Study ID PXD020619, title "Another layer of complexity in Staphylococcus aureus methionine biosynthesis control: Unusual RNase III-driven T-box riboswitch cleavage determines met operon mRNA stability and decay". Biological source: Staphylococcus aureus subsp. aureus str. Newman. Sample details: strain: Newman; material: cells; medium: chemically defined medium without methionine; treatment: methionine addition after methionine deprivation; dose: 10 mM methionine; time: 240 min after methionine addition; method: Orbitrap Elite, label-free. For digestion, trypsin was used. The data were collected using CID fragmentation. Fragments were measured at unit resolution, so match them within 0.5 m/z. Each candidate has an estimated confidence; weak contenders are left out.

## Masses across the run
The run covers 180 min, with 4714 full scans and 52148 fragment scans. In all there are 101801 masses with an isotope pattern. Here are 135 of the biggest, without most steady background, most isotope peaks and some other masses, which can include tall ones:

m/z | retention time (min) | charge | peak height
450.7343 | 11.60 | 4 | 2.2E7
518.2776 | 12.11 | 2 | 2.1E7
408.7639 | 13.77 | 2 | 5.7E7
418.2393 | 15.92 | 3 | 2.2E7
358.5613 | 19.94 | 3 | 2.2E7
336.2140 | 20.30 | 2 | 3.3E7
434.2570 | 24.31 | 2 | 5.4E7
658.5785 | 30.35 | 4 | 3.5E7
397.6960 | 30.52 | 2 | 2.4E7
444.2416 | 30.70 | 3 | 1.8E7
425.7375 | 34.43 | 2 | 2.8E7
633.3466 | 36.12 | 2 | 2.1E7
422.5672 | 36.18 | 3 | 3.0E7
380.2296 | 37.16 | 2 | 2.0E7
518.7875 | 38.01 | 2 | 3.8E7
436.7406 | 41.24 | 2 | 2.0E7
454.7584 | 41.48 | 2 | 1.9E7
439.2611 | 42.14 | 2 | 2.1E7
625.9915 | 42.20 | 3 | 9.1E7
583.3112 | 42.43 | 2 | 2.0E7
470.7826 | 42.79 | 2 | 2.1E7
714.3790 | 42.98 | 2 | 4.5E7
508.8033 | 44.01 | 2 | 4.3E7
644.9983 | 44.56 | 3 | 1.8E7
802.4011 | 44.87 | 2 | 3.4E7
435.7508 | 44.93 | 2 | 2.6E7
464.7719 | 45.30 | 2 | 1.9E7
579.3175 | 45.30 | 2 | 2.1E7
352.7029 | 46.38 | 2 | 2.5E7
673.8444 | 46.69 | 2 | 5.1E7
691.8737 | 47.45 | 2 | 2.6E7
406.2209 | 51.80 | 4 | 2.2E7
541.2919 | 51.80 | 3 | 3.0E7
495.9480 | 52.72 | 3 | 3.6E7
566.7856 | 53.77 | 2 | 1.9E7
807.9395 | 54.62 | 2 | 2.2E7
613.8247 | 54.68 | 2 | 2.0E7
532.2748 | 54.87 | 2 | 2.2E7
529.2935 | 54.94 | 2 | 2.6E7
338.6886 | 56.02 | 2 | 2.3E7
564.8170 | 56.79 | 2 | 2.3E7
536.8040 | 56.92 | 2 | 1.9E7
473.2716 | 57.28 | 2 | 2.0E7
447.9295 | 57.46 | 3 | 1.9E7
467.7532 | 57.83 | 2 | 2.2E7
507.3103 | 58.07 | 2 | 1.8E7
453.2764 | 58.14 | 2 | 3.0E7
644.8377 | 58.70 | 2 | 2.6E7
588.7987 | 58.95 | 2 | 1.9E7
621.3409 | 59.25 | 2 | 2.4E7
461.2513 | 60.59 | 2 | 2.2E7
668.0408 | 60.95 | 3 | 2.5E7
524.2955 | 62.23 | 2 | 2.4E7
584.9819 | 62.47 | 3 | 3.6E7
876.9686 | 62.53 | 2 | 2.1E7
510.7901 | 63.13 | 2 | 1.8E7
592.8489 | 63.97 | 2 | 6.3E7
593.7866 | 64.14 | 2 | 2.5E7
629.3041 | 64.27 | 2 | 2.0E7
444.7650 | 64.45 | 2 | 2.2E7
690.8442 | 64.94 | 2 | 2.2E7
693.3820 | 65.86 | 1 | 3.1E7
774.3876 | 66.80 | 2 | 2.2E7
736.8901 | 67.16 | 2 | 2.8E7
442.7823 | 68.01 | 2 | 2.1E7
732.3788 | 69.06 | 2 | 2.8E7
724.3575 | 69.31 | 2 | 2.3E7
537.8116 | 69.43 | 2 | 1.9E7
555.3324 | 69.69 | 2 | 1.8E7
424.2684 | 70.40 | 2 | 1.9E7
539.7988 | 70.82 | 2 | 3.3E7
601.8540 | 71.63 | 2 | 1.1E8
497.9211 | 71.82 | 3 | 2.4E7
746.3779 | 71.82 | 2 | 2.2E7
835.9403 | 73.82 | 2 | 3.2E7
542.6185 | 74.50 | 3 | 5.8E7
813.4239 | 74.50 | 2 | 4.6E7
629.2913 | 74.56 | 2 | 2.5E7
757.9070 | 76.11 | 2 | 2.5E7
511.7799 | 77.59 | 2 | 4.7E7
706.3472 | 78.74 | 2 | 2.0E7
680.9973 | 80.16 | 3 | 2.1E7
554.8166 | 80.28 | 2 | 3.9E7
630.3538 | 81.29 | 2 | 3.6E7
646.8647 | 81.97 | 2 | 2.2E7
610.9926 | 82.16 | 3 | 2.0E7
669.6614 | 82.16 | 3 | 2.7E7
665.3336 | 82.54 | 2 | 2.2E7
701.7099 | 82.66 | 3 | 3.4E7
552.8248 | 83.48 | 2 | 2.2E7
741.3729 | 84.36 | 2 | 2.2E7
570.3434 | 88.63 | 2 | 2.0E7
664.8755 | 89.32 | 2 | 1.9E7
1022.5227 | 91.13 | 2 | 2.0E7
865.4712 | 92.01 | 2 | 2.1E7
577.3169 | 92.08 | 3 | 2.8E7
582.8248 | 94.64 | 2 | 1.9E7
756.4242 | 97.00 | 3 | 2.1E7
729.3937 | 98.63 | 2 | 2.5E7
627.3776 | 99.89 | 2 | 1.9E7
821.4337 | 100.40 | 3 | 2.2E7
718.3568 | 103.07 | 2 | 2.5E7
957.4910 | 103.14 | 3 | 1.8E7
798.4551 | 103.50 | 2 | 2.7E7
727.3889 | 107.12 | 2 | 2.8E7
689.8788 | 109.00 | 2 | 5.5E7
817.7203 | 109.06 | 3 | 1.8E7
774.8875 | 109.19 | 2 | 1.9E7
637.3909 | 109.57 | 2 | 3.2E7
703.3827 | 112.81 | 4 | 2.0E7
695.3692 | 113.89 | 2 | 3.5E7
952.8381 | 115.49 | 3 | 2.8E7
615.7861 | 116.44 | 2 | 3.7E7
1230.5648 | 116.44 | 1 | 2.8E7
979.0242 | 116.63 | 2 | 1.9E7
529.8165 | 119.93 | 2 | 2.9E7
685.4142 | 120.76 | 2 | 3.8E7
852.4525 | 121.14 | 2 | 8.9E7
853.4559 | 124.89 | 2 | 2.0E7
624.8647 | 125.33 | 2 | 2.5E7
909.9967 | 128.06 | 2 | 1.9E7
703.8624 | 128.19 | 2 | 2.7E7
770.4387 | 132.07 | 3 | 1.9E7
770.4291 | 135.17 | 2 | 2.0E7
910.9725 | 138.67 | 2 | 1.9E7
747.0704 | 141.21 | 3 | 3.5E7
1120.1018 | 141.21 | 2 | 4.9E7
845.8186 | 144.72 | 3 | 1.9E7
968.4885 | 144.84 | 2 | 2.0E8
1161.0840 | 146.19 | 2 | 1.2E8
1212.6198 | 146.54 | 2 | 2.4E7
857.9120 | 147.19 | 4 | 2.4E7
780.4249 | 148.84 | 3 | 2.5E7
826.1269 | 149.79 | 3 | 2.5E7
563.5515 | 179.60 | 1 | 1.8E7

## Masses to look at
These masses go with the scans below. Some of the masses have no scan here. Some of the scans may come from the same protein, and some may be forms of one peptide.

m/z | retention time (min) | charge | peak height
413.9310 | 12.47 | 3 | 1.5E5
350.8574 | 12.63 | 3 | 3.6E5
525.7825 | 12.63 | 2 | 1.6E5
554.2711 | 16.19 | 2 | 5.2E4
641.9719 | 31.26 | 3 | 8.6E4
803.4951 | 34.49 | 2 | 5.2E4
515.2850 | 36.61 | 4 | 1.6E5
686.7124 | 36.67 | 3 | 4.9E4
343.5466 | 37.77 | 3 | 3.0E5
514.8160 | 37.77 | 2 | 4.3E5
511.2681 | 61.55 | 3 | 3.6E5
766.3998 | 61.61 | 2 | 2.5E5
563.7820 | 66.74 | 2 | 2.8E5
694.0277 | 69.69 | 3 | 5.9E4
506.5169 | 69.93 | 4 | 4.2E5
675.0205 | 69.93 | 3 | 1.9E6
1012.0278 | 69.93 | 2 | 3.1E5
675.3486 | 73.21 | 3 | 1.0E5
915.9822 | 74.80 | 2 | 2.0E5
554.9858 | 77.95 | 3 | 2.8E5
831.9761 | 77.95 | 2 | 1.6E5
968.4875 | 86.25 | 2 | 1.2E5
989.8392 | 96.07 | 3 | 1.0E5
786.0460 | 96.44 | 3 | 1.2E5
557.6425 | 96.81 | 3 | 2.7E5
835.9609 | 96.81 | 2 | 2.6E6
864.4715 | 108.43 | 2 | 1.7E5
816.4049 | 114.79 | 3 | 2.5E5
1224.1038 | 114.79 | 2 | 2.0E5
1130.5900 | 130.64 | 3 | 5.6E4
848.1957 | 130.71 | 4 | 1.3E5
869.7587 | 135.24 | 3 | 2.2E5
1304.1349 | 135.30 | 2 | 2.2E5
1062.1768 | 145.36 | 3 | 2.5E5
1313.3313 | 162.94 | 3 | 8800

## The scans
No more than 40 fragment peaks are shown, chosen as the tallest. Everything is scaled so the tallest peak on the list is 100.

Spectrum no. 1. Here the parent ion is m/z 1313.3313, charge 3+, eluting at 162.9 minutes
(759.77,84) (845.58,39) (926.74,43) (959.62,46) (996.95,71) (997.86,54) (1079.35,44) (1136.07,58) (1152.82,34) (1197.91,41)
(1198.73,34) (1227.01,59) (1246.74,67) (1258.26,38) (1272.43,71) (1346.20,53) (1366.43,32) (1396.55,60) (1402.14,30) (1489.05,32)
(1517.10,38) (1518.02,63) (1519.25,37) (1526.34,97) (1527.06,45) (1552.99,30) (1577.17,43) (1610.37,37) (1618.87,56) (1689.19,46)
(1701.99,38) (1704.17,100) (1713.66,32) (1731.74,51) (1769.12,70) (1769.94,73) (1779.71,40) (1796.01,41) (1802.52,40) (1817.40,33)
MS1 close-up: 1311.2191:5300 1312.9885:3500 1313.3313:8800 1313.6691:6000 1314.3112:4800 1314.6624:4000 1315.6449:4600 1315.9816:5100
Peptide call: no peptide assigned

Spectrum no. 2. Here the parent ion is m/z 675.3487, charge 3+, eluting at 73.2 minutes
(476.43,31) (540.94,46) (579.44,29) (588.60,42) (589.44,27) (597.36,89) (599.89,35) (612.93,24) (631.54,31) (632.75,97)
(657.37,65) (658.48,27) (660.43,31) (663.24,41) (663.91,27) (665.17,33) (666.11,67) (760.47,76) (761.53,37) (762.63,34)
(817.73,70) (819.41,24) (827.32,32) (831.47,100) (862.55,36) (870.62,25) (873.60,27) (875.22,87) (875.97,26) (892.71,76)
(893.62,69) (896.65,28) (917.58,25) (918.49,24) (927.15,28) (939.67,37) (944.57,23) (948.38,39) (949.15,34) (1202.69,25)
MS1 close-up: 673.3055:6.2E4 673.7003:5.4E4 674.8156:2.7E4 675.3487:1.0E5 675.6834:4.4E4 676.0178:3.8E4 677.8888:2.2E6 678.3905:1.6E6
Peptide call: TKHNLEIDELAQ[Deamidated]QLNEK
Probability: 0.90
Competing matches: TKHNLEIDELAQQ[Deamidated]LNEK - 0.05
These differ only in where the modification sits.
Peak labels (best match): 476.43 -> b8++, 540.94 -> b9++, 597.36 -> b10++, 631.54 -> y5, 632.75 -> b11++, 760.47 -> y6, 819.41 -> b7-NH3, 831.47 -> y7, 875.22 -> b15++, 939.67 -> b16++, 944.57 -> y8

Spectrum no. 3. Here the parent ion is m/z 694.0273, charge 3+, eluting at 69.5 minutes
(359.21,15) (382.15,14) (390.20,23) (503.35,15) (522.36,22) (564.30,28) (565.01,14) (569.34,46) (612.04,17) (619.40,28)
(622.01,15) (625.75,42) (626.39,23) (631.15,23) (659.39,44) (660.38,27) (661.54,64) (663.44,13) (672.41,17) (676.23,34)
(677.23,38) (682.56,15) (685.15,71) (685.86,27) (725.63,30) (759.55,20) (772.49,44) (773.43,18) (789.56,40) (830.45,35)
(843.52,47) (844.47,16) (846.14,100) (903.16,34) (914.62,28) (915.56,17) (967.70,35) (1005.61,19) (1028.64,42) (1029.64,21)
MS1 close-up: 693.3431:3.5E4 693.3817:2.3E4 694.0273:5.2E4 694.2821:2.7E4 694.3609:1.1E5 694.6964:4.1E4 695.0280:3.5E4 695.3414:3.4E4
Peptide call: [Carbamidomethyl]-TKHNLEIDELAQQLNEK
Probability: 0.35
Competing matches: TKH[Carbamidomethyl]NLEIDELAQQLNEK - 0.15; TK[Carbamidomethyl]HNLEIDELAQQLNEK - 0.10; TKHNLEIDE[Carbamidomethyl]LAQQLNEK - 0.05
These differ only in where the modification sits.
Peak labels (best match): 390.20 -> y3, 503.35 -> y4, 569.34 -> b9++, 625.75 -> b10++, 631.15 -> y5, 661.54 -> b11++, 725.63 -> b12++, 759.55 -> y6, 789.56 -> b13++, 830.45 -> y7, 846.14 -> b14++, 903.16 -> b15++, 967.70 -> b16++

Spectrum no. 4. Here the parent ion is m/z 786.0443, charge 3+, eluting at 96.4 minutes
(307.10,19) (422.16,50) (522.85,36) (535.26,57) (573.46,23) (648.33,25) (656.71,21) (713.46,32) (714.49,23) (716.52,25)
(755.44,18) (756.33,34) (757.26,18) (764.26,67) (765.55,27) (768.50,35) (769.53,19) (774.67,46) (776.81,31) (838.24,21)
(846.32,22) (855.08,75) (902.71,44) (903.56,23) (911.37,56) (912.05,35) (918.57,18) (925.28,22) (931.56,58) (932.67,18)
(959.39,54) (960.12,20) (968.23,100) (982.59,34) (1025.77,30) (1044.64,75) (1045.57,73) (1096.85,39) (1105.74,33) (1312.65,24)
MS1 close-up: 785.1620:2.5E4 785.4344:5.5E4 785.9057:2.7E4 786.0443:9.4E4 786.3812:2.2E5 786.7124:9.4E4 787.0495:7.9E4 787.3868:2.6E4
Peptide call: RVNEDVAFITDNGNYILDC[Carbamidomethyl]K
Probability: 0.99
Competing matches: n/a
Peak labels: 307.10 -> y2, 422.16 -> y3, 522.85 -> b9++, 535.26 -> y4, 573.46 -> b10++, 648.33 -> y5, 656.71 -> y11++, 713.46 -> b6 or y12++, 716.52 -> b13++, 855.08 -> b15++, 902.71 -> b16-H2O++, 911.37 -> b16++, 925.28 -> y7, 931.56 -> b8, 932.67 -> b8 13C, 968.23 -> b17++, 982.59 -> y8, 1025.77 -> b18++, 1044.64 -> b9, 1096.85 -> y9 or b19-H2O++, 1105.74 -> b19++, 1312.65 -> y11

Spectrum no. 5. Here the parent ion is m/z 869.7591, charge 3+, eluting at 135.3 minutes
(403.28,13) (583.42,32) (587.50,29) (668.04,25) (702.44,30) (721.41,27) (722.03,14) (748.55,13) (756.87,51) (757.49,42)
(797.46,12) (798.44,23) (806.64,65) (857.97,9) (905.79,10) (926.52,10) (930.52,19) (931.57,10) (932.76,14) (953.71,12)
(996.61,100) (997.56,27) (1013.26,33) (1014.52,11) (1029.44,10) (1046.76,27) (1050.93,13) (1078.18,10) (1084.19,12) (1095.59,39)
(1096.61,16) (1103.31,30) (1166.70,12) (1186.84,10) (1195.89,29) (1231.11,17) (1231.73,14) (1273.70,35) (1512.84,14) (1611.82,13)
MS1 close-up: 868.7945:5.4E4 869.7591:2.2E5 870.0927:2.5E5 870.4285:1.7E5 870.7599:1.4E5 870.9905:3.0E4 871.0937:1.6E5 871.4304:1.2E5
Peptide call: VGVDVISQSEGSDPAAVMYDAINAAK
Probability: 0.90
Competing matches: n/a
Peak labels: 403.28 -> y4, 583.42 -> b6, 587.50 -> y6, 668.04 -> y13++, 702.44 -> y7, 721.41 -> b15++, 756.87 -> b16++, 797.46 -> y16++ or b17-H2O++, 798.44 -> b8, 806.64 -> b17++, 905.79 -> y18++, 953.71 -> b19++, 996.61 -> y9, 1013.26 -> y20++, 1014.52 -> b10, 1046.76 -> b21++, 1095.59 -> y10, 1096.61 -> y10 13C, 1103.31 -> b22++, 1166.70 -> y11, 1186.84 -> b24-H2O++, 1195.89 -> b24++, 1231.11 -> b25++, 1273.70 -> b13, 1512.84 -> b16, 1611.82 -> b17

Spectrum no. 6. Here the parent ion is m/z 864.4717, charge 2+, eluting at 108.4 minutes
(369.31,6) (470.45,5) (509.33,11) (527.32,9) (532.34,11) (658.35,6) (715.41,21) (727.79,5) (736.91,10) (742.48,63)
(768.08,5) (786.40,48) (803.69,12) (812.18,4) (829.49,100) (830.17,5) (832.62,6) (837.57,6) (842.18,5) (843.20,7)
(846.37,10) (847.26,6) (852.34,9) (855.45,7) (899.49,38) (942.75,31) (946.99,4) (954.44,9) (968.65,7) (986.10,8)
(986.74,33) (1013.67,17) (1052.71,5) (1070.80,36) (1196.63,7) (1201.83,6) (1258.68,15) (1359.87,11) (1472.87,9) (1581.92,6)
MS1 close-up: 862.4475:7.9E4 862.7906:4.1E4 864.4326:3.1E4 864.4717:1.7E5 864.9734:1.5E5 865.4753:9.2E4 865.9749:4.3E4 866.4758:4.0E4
Peptide call: [Carbamidomethyl]-VVITGMGALSPIGNDVK
Probability: 0.75
Competing matches: n/a
Peak labels: 369.31 -> b3, 470.45 -> b4, 509.33 -> b5-H2O, 527.32 -> b5, 532.34 -> y5, 658.35 -> b6, 715.41 -> b7, 736.91 -> y15++, 742.48 -> y7, 786.40 -> b8, 829.49 -> y8, 855.45 -> p-H2O++, 899.49 -> b9, 942.75 -> y9, 968.65 -> b10-H2O, 986.74 -> b10, 1013.67 -> y10, 1052.71 -> y11-H2O, 1070.80 -> y11, 1196.63 -> b12, 1201.83 -> y12, 1258.68 -> y13, 1359.87 -> y14, 1472.87 -> y15, 1581.92 -> b16

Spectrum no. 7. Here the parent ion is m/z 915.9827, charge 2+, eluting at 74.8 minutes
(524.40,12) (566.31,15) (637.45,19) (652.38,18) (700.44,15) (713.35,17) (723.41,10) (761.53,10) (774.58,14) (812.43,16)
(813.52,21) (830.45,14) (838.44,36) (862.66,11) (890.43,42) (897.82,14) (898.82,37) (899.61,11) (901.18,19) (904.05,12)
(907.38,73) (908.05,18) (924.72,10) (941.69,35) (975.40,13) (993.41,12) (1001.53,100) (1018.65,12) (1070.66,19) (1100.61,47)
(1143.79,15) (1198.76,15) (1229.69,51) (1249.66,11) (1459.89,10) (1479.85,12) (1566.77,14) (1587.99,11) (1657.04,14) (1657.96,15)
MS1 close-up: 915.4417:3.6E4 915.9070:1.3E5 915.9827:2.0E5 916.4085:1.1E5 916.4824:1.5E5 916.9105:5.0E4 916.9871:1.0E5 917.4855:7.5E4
Peptide call: SRQNFQEQLNNLIAR
Probability: 0.99
Competing matches: n/a
Peak labels: 566.31 -> b9++, 700.44 -> y6, 761.53 -> b6, 813.52 -> y7, 890.43 -> b7, 907.38 -> p-H2O++, 941.69 -> y8, 1001.53 -> b8-NH3, 1018.65 -> b8, 1070.66 -> y9, 1198.76 -> y10, 1459.89 -> y12, 1587.99 -> y13, 1657.04 -> b14, 1657.96 -> b14 13C

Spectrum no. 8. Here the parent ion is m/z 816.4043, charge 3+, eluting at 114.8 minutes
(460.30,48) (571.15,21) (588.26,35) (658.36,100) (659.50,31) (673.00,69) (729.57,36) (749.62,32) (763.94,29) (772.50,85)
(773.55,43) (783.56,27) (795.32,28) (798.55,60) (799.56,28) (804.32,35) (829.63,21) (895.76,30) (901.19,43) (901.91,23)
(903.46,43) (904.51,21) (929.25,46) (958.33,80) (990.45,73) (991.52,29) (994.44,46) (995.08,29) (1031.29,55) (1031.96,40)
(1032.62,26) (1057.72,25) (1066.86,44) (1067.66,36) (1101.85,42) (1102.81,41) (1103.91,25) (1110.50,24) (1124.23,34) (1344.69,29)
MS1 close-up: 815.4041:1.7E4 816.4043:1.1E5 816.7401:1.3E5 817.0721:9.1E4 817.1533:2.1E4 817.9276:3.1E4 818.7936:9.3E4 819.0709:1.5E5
Peptide call: VQSSTLNEVVTDAISMNPTPTDK
Probability: 0.99
Competing matches: n/a
Peak labels: 460.30 -> y4, 588.26 -> y11++, 658.36 -> y6, 659.50 -> y6 13C, 673.00 -> b13++, 729.57 -> b14++, 763.94 -> b15-H2O++, 772.50 -> y7, 773.55 -> y7 13C, 795.32 -> y15++, 829.63 -> b16-H2O++, 895.76 -> b17++, 903.46 -> y8, 904.51 -> y8 13C, 990.45 -> y9, 991.52 -> y9 13C, 994.44 -> b19++, 1057.72 -> b10, 1066.86 -> y20++, 1110.50 -> y21++, 1344.69 -> b13

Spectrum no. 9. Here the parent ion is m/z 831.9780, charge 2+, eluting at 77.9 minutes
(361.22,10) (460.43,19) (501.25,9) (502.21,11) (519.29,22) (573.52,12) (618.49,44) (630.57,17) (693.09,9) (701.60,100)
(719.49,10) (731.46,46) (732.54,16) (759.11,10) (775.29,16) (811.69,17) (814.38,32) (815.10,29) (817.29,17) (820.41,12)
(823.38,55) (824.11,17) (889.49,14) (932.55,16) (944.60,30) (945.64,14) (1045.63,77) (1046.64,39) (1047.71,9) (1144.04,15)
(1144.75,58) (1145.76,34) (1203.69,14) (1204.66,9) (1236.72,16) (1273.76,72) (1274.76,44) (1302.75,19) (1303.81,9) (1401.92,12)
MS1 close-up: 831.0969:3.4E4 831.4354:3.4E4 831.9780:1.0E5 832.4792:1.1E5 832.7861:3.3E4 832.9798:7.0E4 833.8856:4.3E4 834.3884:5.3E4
Peptide call: NFKEVTNVTGIVLTK
Probability: 0.99
Competing matches: n/a
Peak labels: 361.22 -> y3, 460.43 -> y4, 501.25 -> b4-H2O, 502.21 -> b4-NH3, 519.29 -> b4, 573.52 -> y5, 618.49 -> b5, 630.57 -> y6, 701.60 -> y13++, 719.49 -> b6, 731.46 -> y7, 732.54 -> y7 13C, 759.11 -> b14++, 775.29 -> y14++, 823.38 -> p-H2O++, 932.55 -> b8, 944.60 -> y9, 945.64 -> y9 13C, 1045.63 -> y10, 1046.64 -> y10 13C, 1144.75 -> y11, 1145.76 -> y11 13C, 1203.69 -> b11, 1204.66 -> b11 13C, 1273.76 -> y12, 1274.76 -> y12 13C, 1302.75 -> b12, 1303.81 -> b12 13C, 1401.92 -> y13

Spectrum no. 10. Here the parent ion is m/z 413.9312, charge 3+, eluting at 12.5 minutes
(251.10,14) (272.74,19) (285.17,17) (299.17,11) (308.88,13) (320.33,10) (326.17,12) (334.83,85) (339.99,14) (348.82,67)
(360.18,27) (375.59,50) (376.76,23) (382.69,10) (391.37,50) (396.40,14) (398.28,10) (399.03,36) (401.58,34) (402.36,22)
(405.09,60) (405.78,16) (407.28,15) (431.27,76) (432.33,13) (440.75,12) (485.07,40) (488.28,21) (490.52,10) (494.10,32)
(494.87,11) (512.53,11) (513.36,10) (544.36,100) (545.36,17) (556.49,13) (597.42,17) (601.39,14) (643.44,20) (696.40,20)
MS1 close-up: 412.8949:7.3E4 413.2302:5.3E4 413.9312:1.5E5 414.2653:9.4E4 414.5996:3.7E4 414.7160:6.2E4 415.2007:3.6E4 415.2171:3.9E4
Peptide call: SKK[Carbamidomethyl]PVVLAVNK
Probability: 0.40
Competing matches: SK[Carbamidomethyl]KPVVLAVNK - 0.15; [Carbamidomethyl]-SKKPVVLAVNK - 0.05
These differ only in where the modification sits.
Peak labels (best match): 272.74 -> y5++, 299.17 -> b5++, 348.82 -> b6++, 360.18 -> y3, 396.40 -> b7-H2O++, 405.09 -> b7++, 431.27 -> y4, 432.33 -> y4 13C, 440.75 -> b8++, 490.52 -> b9++, 544.36 -> y5, 545.36 -> y5 13C, 597.42 -> b5, 643.44 -> y6, 696.40 -> b6

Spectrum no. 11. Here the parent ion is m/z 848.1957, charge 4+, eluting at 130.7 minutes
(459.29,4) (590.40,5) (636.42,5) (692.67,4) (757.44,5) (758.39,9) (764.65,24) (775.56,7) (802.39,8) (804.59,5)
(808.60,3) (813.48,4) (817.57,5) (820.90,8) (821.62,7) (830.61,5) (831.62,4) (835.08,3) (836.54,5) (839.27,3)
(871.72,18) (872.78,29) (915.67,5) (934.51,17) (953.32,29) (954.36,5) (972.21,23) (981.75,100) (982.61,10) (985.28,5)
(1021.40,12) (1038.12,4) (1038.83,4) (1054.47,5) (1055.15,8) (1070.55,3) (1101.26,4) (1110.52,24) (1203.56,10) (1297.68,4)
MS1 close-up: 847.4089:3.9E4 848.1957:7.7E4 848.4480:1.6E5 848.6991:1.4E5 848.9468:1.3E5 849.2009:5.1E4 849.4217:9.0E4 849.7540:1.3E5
Peptide call: NNTFIGQPLWGSIGYTLPATLGSQLADKDRR
Probability: 0.90
Competing matches: n/a
Peak labels: 459.29 -> b4-H2O, 590.40 -> b5, 692.67 -> y19+++, 757.44 -> b7-H2O, 758.39 -> b7-NH3, 764.65 -> y14++, 775.56 -> b7, 871.72 -> y16++, 872.78 -> y24+++ or b8, 934.51 -> y26+++, 953.32 -> y17++, 981.75 -> y18++, 1038.12 -> y19++, 1101.26 -> y21-H2O++, 1110.52 -> y21++, 1203.56 -> y22++, 1297.68 -> b12-H2O

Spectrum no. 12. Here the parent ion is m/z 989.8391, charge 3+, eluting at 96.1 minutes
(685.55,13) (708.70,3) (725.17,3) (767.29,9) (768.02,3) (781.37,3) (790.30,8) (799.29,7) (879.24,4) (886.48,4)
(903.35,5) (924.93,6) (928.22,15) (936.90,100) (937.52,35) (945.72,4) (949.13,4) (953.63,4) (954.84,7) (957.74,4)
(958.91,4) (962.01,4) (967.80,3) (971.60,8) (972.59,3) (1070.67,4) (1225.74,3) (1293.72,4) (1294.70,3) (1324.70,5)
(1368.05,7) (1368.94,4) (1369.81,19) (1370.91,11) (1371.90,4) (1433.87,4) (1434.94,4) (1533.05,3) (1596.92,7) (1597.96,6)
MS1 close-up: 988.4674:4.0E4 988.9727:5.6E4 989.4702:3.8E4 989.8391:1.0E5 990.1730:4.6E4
Peptide call: IHAGSVGIANNQTGLYPSDSPGGWQIIGR via the M+2 peak
Probability: 0.55
Competing matches: n/a
Peak labels: 685.55 -> y13++, 767.29 -> y14++, 790.30 -> b16-H2O++, 799.29 -> b16++, 886.48 -> y8, 1070.67 -> y10, 1368.05 -> b27++, 1369.81 -> y13, 1370.91 -> y13 13C, 1433.87 -> b15, 1434.94 -> b15 13C, 1596.92 -> b16, 1597.96 -> b16 13C

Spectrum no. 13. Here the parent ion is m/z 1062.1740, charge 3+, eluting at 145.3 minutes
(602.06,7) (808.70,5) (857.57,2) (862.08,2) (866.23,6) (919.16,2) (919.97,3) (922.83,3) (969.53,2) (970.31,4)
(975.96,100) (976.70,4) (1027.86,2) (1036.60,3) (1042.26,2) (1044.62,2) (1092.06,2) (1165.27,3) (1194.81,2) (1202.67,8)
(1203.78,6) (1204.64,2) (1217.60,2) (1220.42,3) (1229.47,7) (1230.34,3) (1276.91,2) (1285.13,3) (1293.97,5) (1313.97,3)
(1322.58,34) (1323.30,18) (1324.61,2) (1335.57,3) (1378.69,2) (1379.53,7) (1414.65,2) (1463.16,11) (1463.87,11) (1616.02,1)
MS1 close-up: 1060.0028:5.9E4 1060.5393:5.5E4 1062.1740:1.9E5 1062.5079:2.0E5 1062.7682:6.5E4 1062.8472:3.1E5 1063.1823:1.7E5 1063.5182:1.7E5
Peptide call: no reliable match

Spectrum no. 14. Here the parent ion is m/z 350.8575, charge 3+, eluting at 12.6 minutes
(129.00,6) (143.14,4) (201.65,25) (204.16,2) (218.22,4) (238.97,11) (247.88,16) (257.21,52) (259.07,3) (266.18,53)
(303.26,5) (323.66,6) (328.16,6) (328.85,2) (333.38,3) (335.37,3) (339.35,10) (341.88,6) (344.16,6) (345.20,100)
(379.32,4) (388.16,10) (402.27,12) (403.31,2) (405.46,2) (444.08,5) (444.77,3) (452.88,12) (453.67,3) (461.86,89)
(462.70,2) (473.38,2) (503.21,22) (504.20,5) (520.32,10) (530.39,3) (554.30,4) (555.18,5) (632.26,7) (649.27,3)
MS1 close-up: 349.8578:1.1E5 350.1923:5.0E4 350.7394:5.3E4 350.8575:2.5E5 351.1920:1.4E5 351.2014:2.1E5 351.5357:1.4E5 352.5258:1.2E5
Peptide call: KFEDEVRK
Probability: 0.99
Competing matches: n/a
Peak labels: 201.65 -> y3++, 257.21 -> y4-H2O++, 266.18 -> y4++, 303.26 -> y2, 345.20 -> p-H2O+++, 388.16 -> y6++ or b3-NH3, 402.27 -> y3, 403.31 -> y3 13C, 452.88 -> b7++ or y7-H2O++, 461.86 -> y7++, 503.21 -> b4-NH3, 504.20 -> b4-NH3 13C, 520.32 -> b4, 649.27 -> b5

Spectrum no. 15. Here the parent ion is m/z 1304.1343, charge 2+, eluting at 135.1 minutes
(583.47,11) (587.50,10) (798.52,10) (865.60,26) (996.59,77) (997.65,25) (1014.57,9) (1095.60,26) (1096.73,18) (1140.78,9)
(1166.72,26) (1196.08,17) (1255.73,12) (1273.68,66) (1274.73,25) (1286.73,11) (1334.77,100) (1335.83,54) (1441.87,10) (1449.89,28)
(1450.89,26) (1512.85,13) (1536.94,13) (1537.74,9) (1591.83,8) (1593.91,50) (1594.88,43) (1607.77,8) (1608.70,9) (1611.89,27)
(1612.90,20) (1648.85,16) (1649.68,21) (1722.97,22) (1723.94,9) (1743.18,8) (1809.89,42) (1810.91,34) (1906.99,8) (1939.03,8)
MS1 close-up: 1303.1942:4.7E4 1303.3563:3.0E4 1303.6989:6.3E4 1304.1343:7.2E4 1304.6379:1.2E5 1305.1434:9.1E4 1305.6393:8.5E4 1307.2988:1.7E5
The same neutral mass as scan 5, at another charge and at about the same time. The peaks in common include scan 5's b10, b13, b16, b17, y6, y9, y10 and y11.
Peptide call: VGVDVISQSEGSDPAAVMYDAINAAK
Probability: 0.90
Competing matches: n/a
Peak labels: 583.47 -> b6, 587.50 -> y6, 798.52 -> b8, 865.60 -> y8, 996.59 -> y9, 1014.57 -> b10, 1095.60 -> y10, 1096.73 -> y10 13C, 1140.78 -> b12-H2O, 1166.72 -> y11, 1255.73 -> b13-H2O, 1273.68 -> b13, 1274.73 -> b13 13C, 1334.77 -> y13, 1335.83 -> y13 13C, 1441.87 -> b15, 1449.89 -> y14, 1450.89 -> y14 13C, 1512.85 -> b16, 1536.94 -> y15, 1593.91 -> y16, 1594.88 -> y16 13C, 1611.89 -> b17, 1612.90 -> b17 13C, 1722.97 -> y17, 1723.94 -> y17 13C, 1743.18 -> b18, 1809.89 -> y18, 1810.91 -> y18 13C

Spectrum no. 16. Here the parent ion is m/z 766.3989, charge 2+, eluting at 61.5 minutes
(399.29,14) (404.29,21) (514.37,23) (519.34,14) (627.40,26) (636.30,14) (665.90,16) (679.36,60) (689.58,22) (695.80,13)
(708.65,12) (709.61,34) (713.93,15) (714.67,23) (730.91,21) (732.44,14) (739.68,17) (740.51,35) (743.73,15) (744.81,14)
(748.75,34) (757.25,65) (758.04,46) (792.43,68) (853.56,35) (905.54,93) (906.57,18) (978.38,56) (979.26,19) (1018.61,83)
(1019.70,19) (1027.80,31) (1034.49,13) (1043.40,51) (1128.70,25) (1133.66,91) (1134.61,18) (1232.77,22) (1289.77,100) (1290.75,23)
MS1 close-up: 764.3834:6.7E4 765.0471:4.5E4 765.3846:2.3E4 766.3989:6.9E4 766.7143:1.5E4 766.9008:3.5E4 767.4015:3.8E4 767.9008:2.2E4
Peptide call: NKGVDILIC[Carbamidomethyl]DTAGR
Probability: 0.99
Competing matches: n/a
Peak labels: 399.29 -> b4, 404.29 -> y4, 514.37 -> b5, 519.34 -> y5, 627.40 -> b6, 679.36 -> y6, 709.61 -> y13++, 740.51 -> b7, 757.25 -> p-H2O++, 792.43 -> y7, 853.56 -> b8, 905.54 -> y8, 906.57 -> y8 13C, 1018.61 -> y9, 1019.70 -> y9 13C, 1128.70 -> b10, 1133.66 -> y10, 1134.61 -> y10 13C, 1232.77 -> y11, 1289.77 -> y12, 1290.75 -> y12 13C

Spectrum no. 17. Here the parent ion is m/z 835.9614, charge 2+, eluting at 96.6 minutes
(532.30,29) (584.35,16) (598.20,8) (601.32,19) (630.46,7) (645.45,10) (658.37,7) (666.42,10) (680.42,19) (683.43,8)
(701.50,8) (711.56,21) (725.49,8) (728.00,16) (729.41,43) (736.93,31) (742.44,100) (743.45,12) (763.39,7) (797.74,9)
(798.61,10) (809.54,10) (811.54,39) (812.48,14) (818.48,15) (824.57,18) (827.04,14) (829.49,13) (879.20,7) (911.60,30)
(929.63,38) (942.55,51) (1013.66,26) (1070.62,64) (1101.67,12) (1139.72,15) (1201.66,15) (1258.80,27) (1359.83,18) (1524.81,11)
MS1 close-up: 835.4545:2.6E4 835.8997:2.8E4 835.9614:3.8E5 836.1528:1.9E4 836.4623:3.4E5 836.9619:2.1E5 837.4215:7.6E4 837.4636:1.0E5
Peptide call: VVITGMGALSPIGNDVK
Probability: 0.99
Competing matches: n/a
Peak labels: 532.30 -> y5, 584.35 -> b6-NH3, 601.32 -> b6 or y12++, 630.46 -> a7, 645.45 -> y6, 658.37 -> b7, 680.42 -> y14++, 725.49 -> y7-NH3, 728.00 -> y15-H2O++, 729.41 -> b8, 736.93 -> y15++, 742.44 -> y7, 743.45 -> y7 13C, 824.57 -> b9-H2O, 827.04 -> p-H2O++, 829.49 -> y8, 911.60 -> b10-H2O, 929.63 -> b10, 942.55 -> y9, 1013.66 -> y10, 1070.62 -> y11, 1139.72 -> b12, 1201.66 -> y12, 1258.80 -> y13, 1359.83 -> y14, 1524.81 -> b16

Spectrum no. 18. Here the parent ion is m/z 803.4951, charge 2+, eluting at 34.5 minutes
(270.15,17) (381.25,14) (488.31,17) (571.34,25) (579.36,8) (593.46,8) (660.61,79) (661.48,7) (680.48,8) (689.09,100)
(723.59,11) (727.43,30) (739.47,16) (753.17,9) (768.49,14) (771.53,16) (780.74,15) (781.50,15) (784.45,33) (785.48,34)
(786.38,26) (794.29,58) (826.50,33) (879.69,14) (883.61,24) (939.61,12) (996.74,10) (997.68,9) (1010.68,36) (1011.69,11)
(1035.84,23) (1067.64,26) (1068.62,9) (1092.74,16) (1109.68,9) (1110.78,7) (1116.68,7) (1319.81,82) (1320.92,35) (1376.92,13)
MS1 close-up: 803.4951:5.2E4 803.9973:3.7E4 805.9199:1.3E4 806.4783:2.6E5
Peptide call: unassigned

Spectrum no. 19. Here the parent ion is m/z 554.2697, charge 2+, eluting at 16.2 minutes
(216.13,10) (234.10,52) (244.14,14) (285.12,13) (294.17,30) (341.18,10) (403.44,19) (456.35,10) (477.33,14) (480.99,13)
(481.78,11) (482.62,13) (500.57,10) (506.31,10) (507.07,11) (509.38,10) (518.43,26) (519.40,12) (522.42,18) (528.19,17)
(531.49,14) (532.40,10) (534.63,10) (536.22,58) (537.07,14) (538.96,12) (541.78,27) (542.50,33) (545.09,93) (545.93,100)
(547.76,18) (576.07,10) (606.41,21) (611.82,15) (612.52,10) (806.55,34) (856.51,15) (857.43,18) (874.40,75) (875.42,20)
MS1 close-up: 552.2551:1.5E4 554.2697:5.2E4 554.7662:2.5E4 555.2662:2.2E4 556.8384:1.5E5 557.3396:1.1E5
Peptide call: WDTVEKDSK
Probability: 0.99
Competing matches: n/a
Peak labels: 216.13 -> y2-H2O, 234.10 -> y2, 477.33 -> y4, 545.09 -> p-H2O++, 606.41 -> y5, 806.55 -> y7, 856.51 -> b7-H2O, 857.43 -> b7-NH3, 874.40 -> b7, 875.42 -> b7 13C

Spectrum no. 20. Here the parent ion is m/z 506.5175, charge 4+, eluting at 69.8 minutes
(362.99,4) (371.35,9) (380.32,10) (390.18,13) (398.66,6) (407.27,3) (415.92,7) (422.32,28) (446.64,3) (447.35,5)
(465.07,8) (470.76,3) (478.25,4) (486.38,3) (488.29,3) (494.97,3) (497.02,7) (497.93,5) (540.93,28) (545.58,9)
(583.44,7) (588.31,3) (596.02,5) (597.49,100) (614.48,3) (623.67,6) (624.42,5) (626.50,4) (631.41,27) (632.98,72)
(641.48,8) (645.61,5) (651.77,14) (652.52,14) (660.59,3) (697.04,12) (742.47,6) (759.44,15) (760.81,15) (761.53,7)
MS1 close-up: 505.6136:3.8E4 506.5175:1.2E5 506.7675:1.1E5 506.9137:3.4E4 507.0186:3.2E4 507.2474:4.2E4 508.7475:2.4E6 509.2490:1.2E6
Against scan 2, this peptide measures about 0.98 Da lighter. Shared peaks include scan 2's b9++, b10++, b11++ and y5.
Peptide call: TKHNLEIDELAQQLNEK
Probability: 0.99
Competing matches: n/a
Peak labels: 380.32 -> y6++, 390.18 -> y3, 422.32 -> b11+++, 540.93 -> b9++, 545.58 -> b14+++, 597.49 -> b10++, 631.41 -> y5, 632.98 -> b11++, 641.48 -> y16+++, 697.04 -> b12++, 759.44 -> y6, 760.81 -> b13++

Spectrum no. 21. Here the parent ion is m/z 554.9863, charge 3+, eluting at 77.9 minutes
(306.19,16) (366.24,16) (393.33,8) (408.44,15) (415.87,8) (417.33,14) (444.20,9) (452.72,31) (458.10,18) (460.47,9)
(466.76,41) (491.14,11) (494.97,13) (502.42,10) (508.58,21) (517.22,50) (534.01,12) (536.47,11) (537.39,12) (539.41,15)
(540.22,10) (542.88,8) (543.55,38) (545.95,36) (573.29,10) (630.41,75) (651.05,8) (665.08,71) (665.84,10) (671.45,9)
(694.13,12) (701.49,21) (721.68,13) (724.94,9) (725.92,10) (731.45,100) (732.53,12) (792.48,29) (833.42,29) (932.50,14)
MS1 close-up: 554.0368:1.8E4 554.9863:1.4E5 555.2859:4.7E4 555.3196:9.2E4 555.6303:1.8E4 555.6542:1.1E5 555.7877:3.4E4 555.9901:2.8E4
Same neutral mass as scan 9, in a different charge state and at about the same time. Shared peaks include that scan's b8, y4, y6 and y7.
Peptide call: NFKEVTNVTGIVLTK
Probability: 0.90
Competing matches: n/a
Peak labels: 366.24 -> y7++, 408.44 -> b7-H2O++, 415.87 -> y8++, 417.33 -> b7++, 460.47 -> y4, 466.76 -> b8++, 517.22 -> b9++ or y14+++, 545.95 -> b10++, 573.29 -> y5 or y11++, 630.41 -> y6, 701.49 -> y13++ or b6-H2O, 731.45 -> y7, 732.53 -> y7 13C, 833.42 -> b7, 932.50 -> b8

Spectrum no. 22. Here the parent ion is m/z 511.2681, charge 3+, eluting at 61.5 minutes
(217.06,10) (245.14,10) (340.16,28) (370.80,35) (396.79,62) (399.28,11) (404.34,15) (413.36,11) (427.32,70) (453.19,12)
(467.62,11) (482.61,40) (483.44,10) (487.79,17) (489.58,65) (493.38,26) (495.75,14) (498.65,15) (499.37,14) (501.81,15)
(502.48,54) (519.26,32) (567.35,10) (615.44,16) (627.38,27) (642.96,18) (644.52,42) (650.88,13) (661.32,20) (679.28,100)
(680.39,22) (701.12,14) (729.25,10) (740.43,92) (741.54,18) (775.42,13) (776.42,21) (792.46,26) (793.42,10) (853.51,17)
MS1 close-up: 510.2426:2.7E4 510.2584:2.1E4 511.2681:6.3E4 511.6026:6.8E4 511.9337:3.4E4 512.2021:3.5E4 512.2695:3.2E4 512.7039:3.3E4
The same neutral mass as scan 16, at another charge and at about the same time. The peaks in common include scan 16's b4, b6, b7, b8, y4, y5, y6 and y7.
Peptide call: NKGVDILIC[Carbamidomethyl]DTAGR
Probability: 0.99
Competing matches: n/a
Peak labels: 340.16 -> y6++, 370.80 -> b7++, 396.79 -> y7++, 399.28 -> b4, 404.34 -> y4, 427.32 -> b8++, 453.19 -> y8++, 519.26 -> y5, 567.35 -> y10++, 615.44 -> b11++, 627.38 -> b6, 650.88 -> b12++, 661.32 -> y6-H2O, 679.28 -> y6, 680.39 -> y6 13C, 740.43 -> b7, 741.54 -> b7 13C, 792.46 -> y7, 793.42 -> y7 13C, 853.51 -> b8

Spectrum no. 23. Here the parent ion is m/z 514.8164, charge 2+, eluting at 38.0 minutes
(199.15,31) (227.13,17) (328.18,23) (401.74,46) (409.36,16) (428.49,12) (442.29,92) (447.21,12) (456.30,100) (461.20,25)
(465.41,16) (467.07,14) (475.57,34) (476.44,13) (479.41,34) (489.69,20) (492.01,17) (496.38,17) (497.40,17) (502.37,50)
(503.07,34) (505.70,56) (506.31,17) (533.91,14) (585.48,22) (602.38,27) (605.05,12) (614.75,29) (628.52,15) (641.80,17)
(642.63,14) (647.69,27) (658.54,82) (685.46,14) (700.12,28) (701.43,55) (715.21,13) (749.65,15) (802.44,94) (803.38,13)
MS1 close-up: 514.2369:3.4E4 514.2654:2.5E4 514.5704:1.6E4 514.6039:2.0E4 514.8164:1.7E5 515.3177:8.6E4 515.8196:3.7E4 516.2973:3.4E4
Peptide call: LITVHHPIV
Probability: 0.99
Competing matches: n/a
Peak labels: 199.15 -> a2, 227.13 -> b2, 328.18 -> y3 or b3, 401.74 -> y7++, 409.36 -> b4-H2O, 456.30 -> b8++, 465.41 -> y4, 505.70 -> p-H2O++, 602.38 -> y5, 701.43 -> y6, 802.44 -> y7, 803.38 -> y7 13C

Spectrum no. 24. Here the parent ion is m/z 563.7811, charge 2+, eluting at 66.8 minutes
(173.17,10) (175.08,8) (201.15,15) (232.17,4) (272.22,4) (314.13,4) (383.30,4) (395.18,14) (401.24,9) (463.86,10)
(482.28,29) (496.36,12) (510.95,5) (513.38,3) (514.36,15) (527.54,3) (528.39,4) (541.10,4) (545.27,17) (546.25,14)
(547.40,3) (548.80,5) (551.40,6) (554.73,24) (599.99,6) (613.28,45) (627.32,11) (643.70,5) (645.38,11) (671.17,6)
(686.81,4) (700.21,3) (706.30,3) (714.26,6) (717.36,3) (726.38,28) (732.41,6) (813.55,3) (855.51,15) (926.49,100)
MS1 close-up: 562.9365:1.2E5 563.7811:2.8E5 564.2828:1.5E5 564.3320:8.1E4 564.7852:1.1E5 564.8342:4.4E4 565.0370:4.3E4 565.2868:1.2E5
Peptide call: TVAELMSYGR
Probability: 0.99
Competing matches: n/a
Peak labels: 173.17 -> a2, 175.08 -> y1, 201.15 -> b2, 232.17 -> y2, 272.22 -> b3, 383.30 -> b4-H2O, 395.18 -> y3, 401.24 -> b4, 463.86 -> y8++, 482.28 -> y4, 496.36 -> b5-H2O, 513.38 -> y9++, 514.36 -> b5, 554.73 -> p-H2O++, 613.28 -> y5, 627.32 -> b6-H2O, 645.38 -> b6, 726.38 -> y6, 732.41 -> b7, 855.51 -> y7, 926.49 -> y8

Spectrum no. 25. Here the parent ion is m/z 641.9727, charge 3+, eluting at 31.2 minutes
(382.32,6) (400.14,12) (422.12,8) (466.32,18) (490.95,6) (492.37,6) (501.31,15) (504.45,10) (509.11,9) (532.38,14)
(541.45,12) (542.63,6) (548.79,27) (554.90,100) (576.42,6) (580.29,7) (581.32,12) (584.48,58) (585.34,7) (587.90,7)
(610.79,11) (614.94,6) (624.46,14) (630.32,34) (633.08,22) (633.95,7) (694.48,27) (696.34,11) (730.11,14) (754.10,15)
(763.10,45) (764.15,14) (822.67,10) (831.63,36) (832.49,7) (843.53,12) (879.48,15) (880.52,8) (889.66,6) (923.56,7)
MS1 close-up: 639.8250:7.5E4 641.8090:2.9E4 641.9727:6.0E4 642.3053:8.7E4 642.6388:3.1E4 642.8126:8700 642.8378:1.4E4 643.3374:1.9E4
Peptide call: YVHHSLGEGTFDDYRK
Probability: 0.99
Competing matches: n/a
Peak labels: 382.32 -> b3-H2O, 400.14 -> b3, 466.32 -> y3, 490.95 -> b9++, 492.37 -> y8-H2O++, 501.31 -> y8++, 532.38 -> b10-H2O++, 541.45 -> b10++ or b14+++, 554.90 -> y14+++, 581.32 -> y4, 614.94 -> b11++, 624.46 -> b5, 694.48 -> y12++, 696.34 -> y5, 730.11 -> b13++, 754.10 -> y13-H2O++, 763.10 -> y13++, 831.63 -> y14++, 843.53 -> y6, 889.66 -> b15++, 923.56 -> b8

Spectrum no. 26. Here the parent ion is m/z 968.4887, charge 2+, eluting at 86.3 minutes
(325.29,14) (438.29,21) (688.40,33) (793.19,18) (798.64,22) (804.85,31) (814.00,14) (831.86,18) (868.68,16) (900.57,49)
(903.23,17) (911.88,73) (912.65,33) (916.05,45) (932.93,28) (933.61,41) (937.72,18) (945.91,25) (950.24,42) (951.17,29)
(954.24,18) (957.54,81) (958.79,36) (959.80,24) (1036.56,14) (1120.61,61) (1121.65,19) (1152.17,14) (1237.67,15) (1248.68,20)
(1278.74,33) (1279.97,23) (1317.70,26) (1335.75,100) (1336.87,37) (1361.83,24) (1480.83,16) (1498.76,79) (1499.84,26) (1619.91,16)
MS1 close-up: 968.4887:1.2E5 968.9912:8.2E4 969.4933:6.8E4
Peptide call: IPVQYGGTYGPDIEEVAK
Probability: 0.99
Competing matches: n/a
Peak labels: 438.29 -> b4, 688.40 -> y6, 814.00 -> y15++, 900.57 -> y8, 903.23 -> y17-H2O++, 911.88 -> y17++, 957.54 -> y9, 1036.56 -> b10, 1120.61 -> y10, 1121.65 -> y10 13C, 1248.68 -> b12, 1278.74 -> y12, 1317.70 -> y13-H2O, 1335.75 -> y13, 1336.87 -> y13 13C, 1361.83 -> b13, 1480.83 -> y14-H2O, 1498.76 -> y14, 1499.84 -> y14 13C, 1619.91 -> b15

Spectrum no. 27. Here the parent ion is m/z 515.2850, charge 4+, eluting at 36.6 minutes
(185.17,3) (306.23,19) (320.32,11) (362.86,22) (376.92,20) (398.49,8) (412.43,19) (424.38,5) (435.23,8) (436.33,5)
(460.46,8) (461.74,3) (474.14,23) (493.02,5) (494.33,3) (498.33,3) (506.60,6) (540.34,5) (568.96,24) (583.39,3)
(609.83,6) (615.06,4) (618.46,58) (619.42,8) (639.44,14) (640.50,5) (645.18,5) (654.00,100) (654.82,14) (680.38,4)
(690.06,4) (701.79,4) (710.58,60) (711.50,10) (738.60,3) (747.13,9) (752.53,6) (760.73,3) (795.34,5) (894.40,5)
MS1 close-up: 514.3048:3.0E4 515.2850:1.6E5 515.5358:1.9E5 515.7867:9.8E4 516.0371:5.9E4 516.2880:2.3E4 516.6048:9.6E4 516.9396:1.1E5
Peptide call: SKKPVVLAVNKVDNMEMR
Probability: 0.99
Competing matches: n/a
Peak labels: 306.23 -> y2, 320.32 -> b6++, 376.92 -> b7++, 412.43 -> b8++, 435.23 -> y3, 461.74 -> b9++, 474.14 -> y12+++, 540.34 -> b5, 568.96 -> y9++, 618.46 -> y10++, 639.44 -> b6, 640.50 -> b6 13C, 654.00 -> y11++, 680.38 -> y5, 690.06 -> b13++, 710.58 -> y12++, 747.13 -> b14++, 752.53 -> b7, 795.34 -> y6, 894.40 -> y7

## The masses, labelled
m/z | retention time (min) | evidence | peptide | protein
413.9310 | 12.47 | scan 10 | SKK[Carbamidomethyl]PVVLAVNK (only a guess) | der, if the peptide is right
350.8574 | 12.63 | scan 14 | KFEDEVRK | der
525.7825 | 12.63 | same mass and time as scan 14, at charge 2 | KFEDEVRK | der
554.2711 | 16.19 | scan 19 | WDTVEKDSK | der
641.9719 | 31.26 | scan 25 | YVHHSLGEGTFDDYRK | ipdC
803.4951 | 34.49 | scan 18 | unlabelled | -
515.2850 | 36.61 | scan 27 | SKKPVVLAVNKVDNMEMR | der
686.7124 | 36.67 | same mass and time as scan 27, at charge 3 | SKKPVVLAVNKVDNMEMR | der
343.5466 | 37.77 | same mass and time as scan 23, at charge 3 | LITVHHPIV | ureA
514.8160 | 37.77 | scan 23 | LITVHHPIV | ureA
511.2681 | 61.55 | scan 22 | NKGVDILIC[Carbamidomethyl]DTAGR | ftsY
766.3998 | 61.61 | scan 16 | NKGVDILIC[Carbamidomethyl]DTAGR | ftsY
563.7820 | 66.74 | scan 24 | TVAELMSYGR | ureA
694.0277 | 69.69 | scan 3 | [Carbamidomethyl]-TKHNLEIDELAQQLNEK (only a guess) | Uncharacterized protein (A0A0H3K6X7), if the peptide is right
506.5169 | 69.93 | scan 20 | TKHNLEIDELAQQLNEK | Uncharacterized protein (A0A0H3K6X7)
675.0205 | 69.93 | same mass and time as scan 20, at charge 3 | TKHNLEIDELAQQLNEK | Uncharacterized protein (A0A0H3K6X7)
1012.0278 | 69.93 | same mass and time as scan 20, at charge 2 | TKHNLEIDELAQQLNEK | Uncharacterized protein (A0A0H3K6X7)
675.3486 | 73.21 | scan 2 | TKHNLEIDELAQ[Deamidated]QLNEK (site uncertain) | Uncharacterized protein (A0A0H3K6X7)
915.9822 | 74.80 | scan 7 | SRQNFQEQLNNLIAR | ftsY
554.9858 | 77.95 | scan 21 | NFKEVTNVTGIVLTK | ftsY
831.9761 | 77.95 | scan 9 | NFKEVTNVTGIVLTK | ftsY
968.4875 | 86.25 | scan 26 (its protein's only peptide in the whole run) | IPVQYGGTYGPDIEEVAK | Uncharacterized protein (A0A0H3K8H0) (rests on one peptide)
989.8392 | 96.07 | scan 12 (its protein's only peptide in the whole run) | IHAGSVGIANNQTGLYPSDSPGGWQIIGR via the M+2 peak (uncertain) | Uncharacterized protein (A0A0H3K8H0), if the peptide is right (rests on one peptide)
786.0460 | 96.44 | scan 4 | RVNEDVAFITDNGNYILDC[Carbamidomethyl]K | rpiA
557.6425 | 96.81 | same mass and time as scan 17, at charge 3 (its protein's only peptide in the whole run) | VVITGMGALSPIGNDVK | fabF (rests on one peptide)
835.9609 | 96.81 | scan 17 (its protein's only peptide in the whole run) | VVITGMGALSPIGNDVK | fabF (rests on one peptide)
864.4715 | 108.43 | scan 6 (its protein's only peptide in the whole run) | [Carbamidomethyl]-VVITGMGALSPIGNDVK (uncertain) | fabF, if the peptide is right (rests on one peptide)
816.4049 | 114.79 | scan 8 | VQSSTLNEVVTDAISMNPTPTDK | der
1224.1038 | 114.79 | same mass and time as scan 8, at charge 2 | VQSSTLNEVVTDAISMNPTPTDK | der
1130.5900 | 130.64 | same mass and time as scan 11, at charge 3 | NNTFIGQPLWGSIGYTLPATLGSQLADKDRR | ipdC
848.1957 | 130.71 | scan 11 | NNTFIGQPLWGSIGYTLPATLGSQLADKDRR | ipdC
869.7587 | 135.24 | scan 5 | VGVDVISQSEGSDPAAVMYDAINAAK | ftsY
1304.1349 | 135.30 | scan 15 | VGVDVISQSEGSDPAAVMYDAINAAK | ftsY
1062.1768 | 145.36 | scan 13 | unlabelled | -
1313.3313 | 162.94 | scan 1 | unlabelled | -

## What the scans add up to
- Scans 5, 7, 9, 15, 16, 21 and 22: 4 peptides of Signal recognition particle receptor FtsY (ftsY, A0A0H3KG31). These scans cover residues 95-109, 240-279 and 326-340 of its 416 residues.
- Scans 8, 14, 19 and 27: 4 peptides of GTPase Der (der, A6QH24). These scans cover residues 110-127, 296-304, 308-315 and 354-376 of its 436 residues. Scan 10 may belong here too.
- Scans 11 and 25: 2 peptides of Alpha-keto-acid decarboxylase (ipdC, A0A0H3KDI8). These scans cover residues 111-126 and 393-423 of its 546 residues.
- Scans 23 and 24: 2 peptides of Urease subunit gamma (ureA, A6QJC8). These scans cover residues 52-61 and 92-100 of its 100 residues.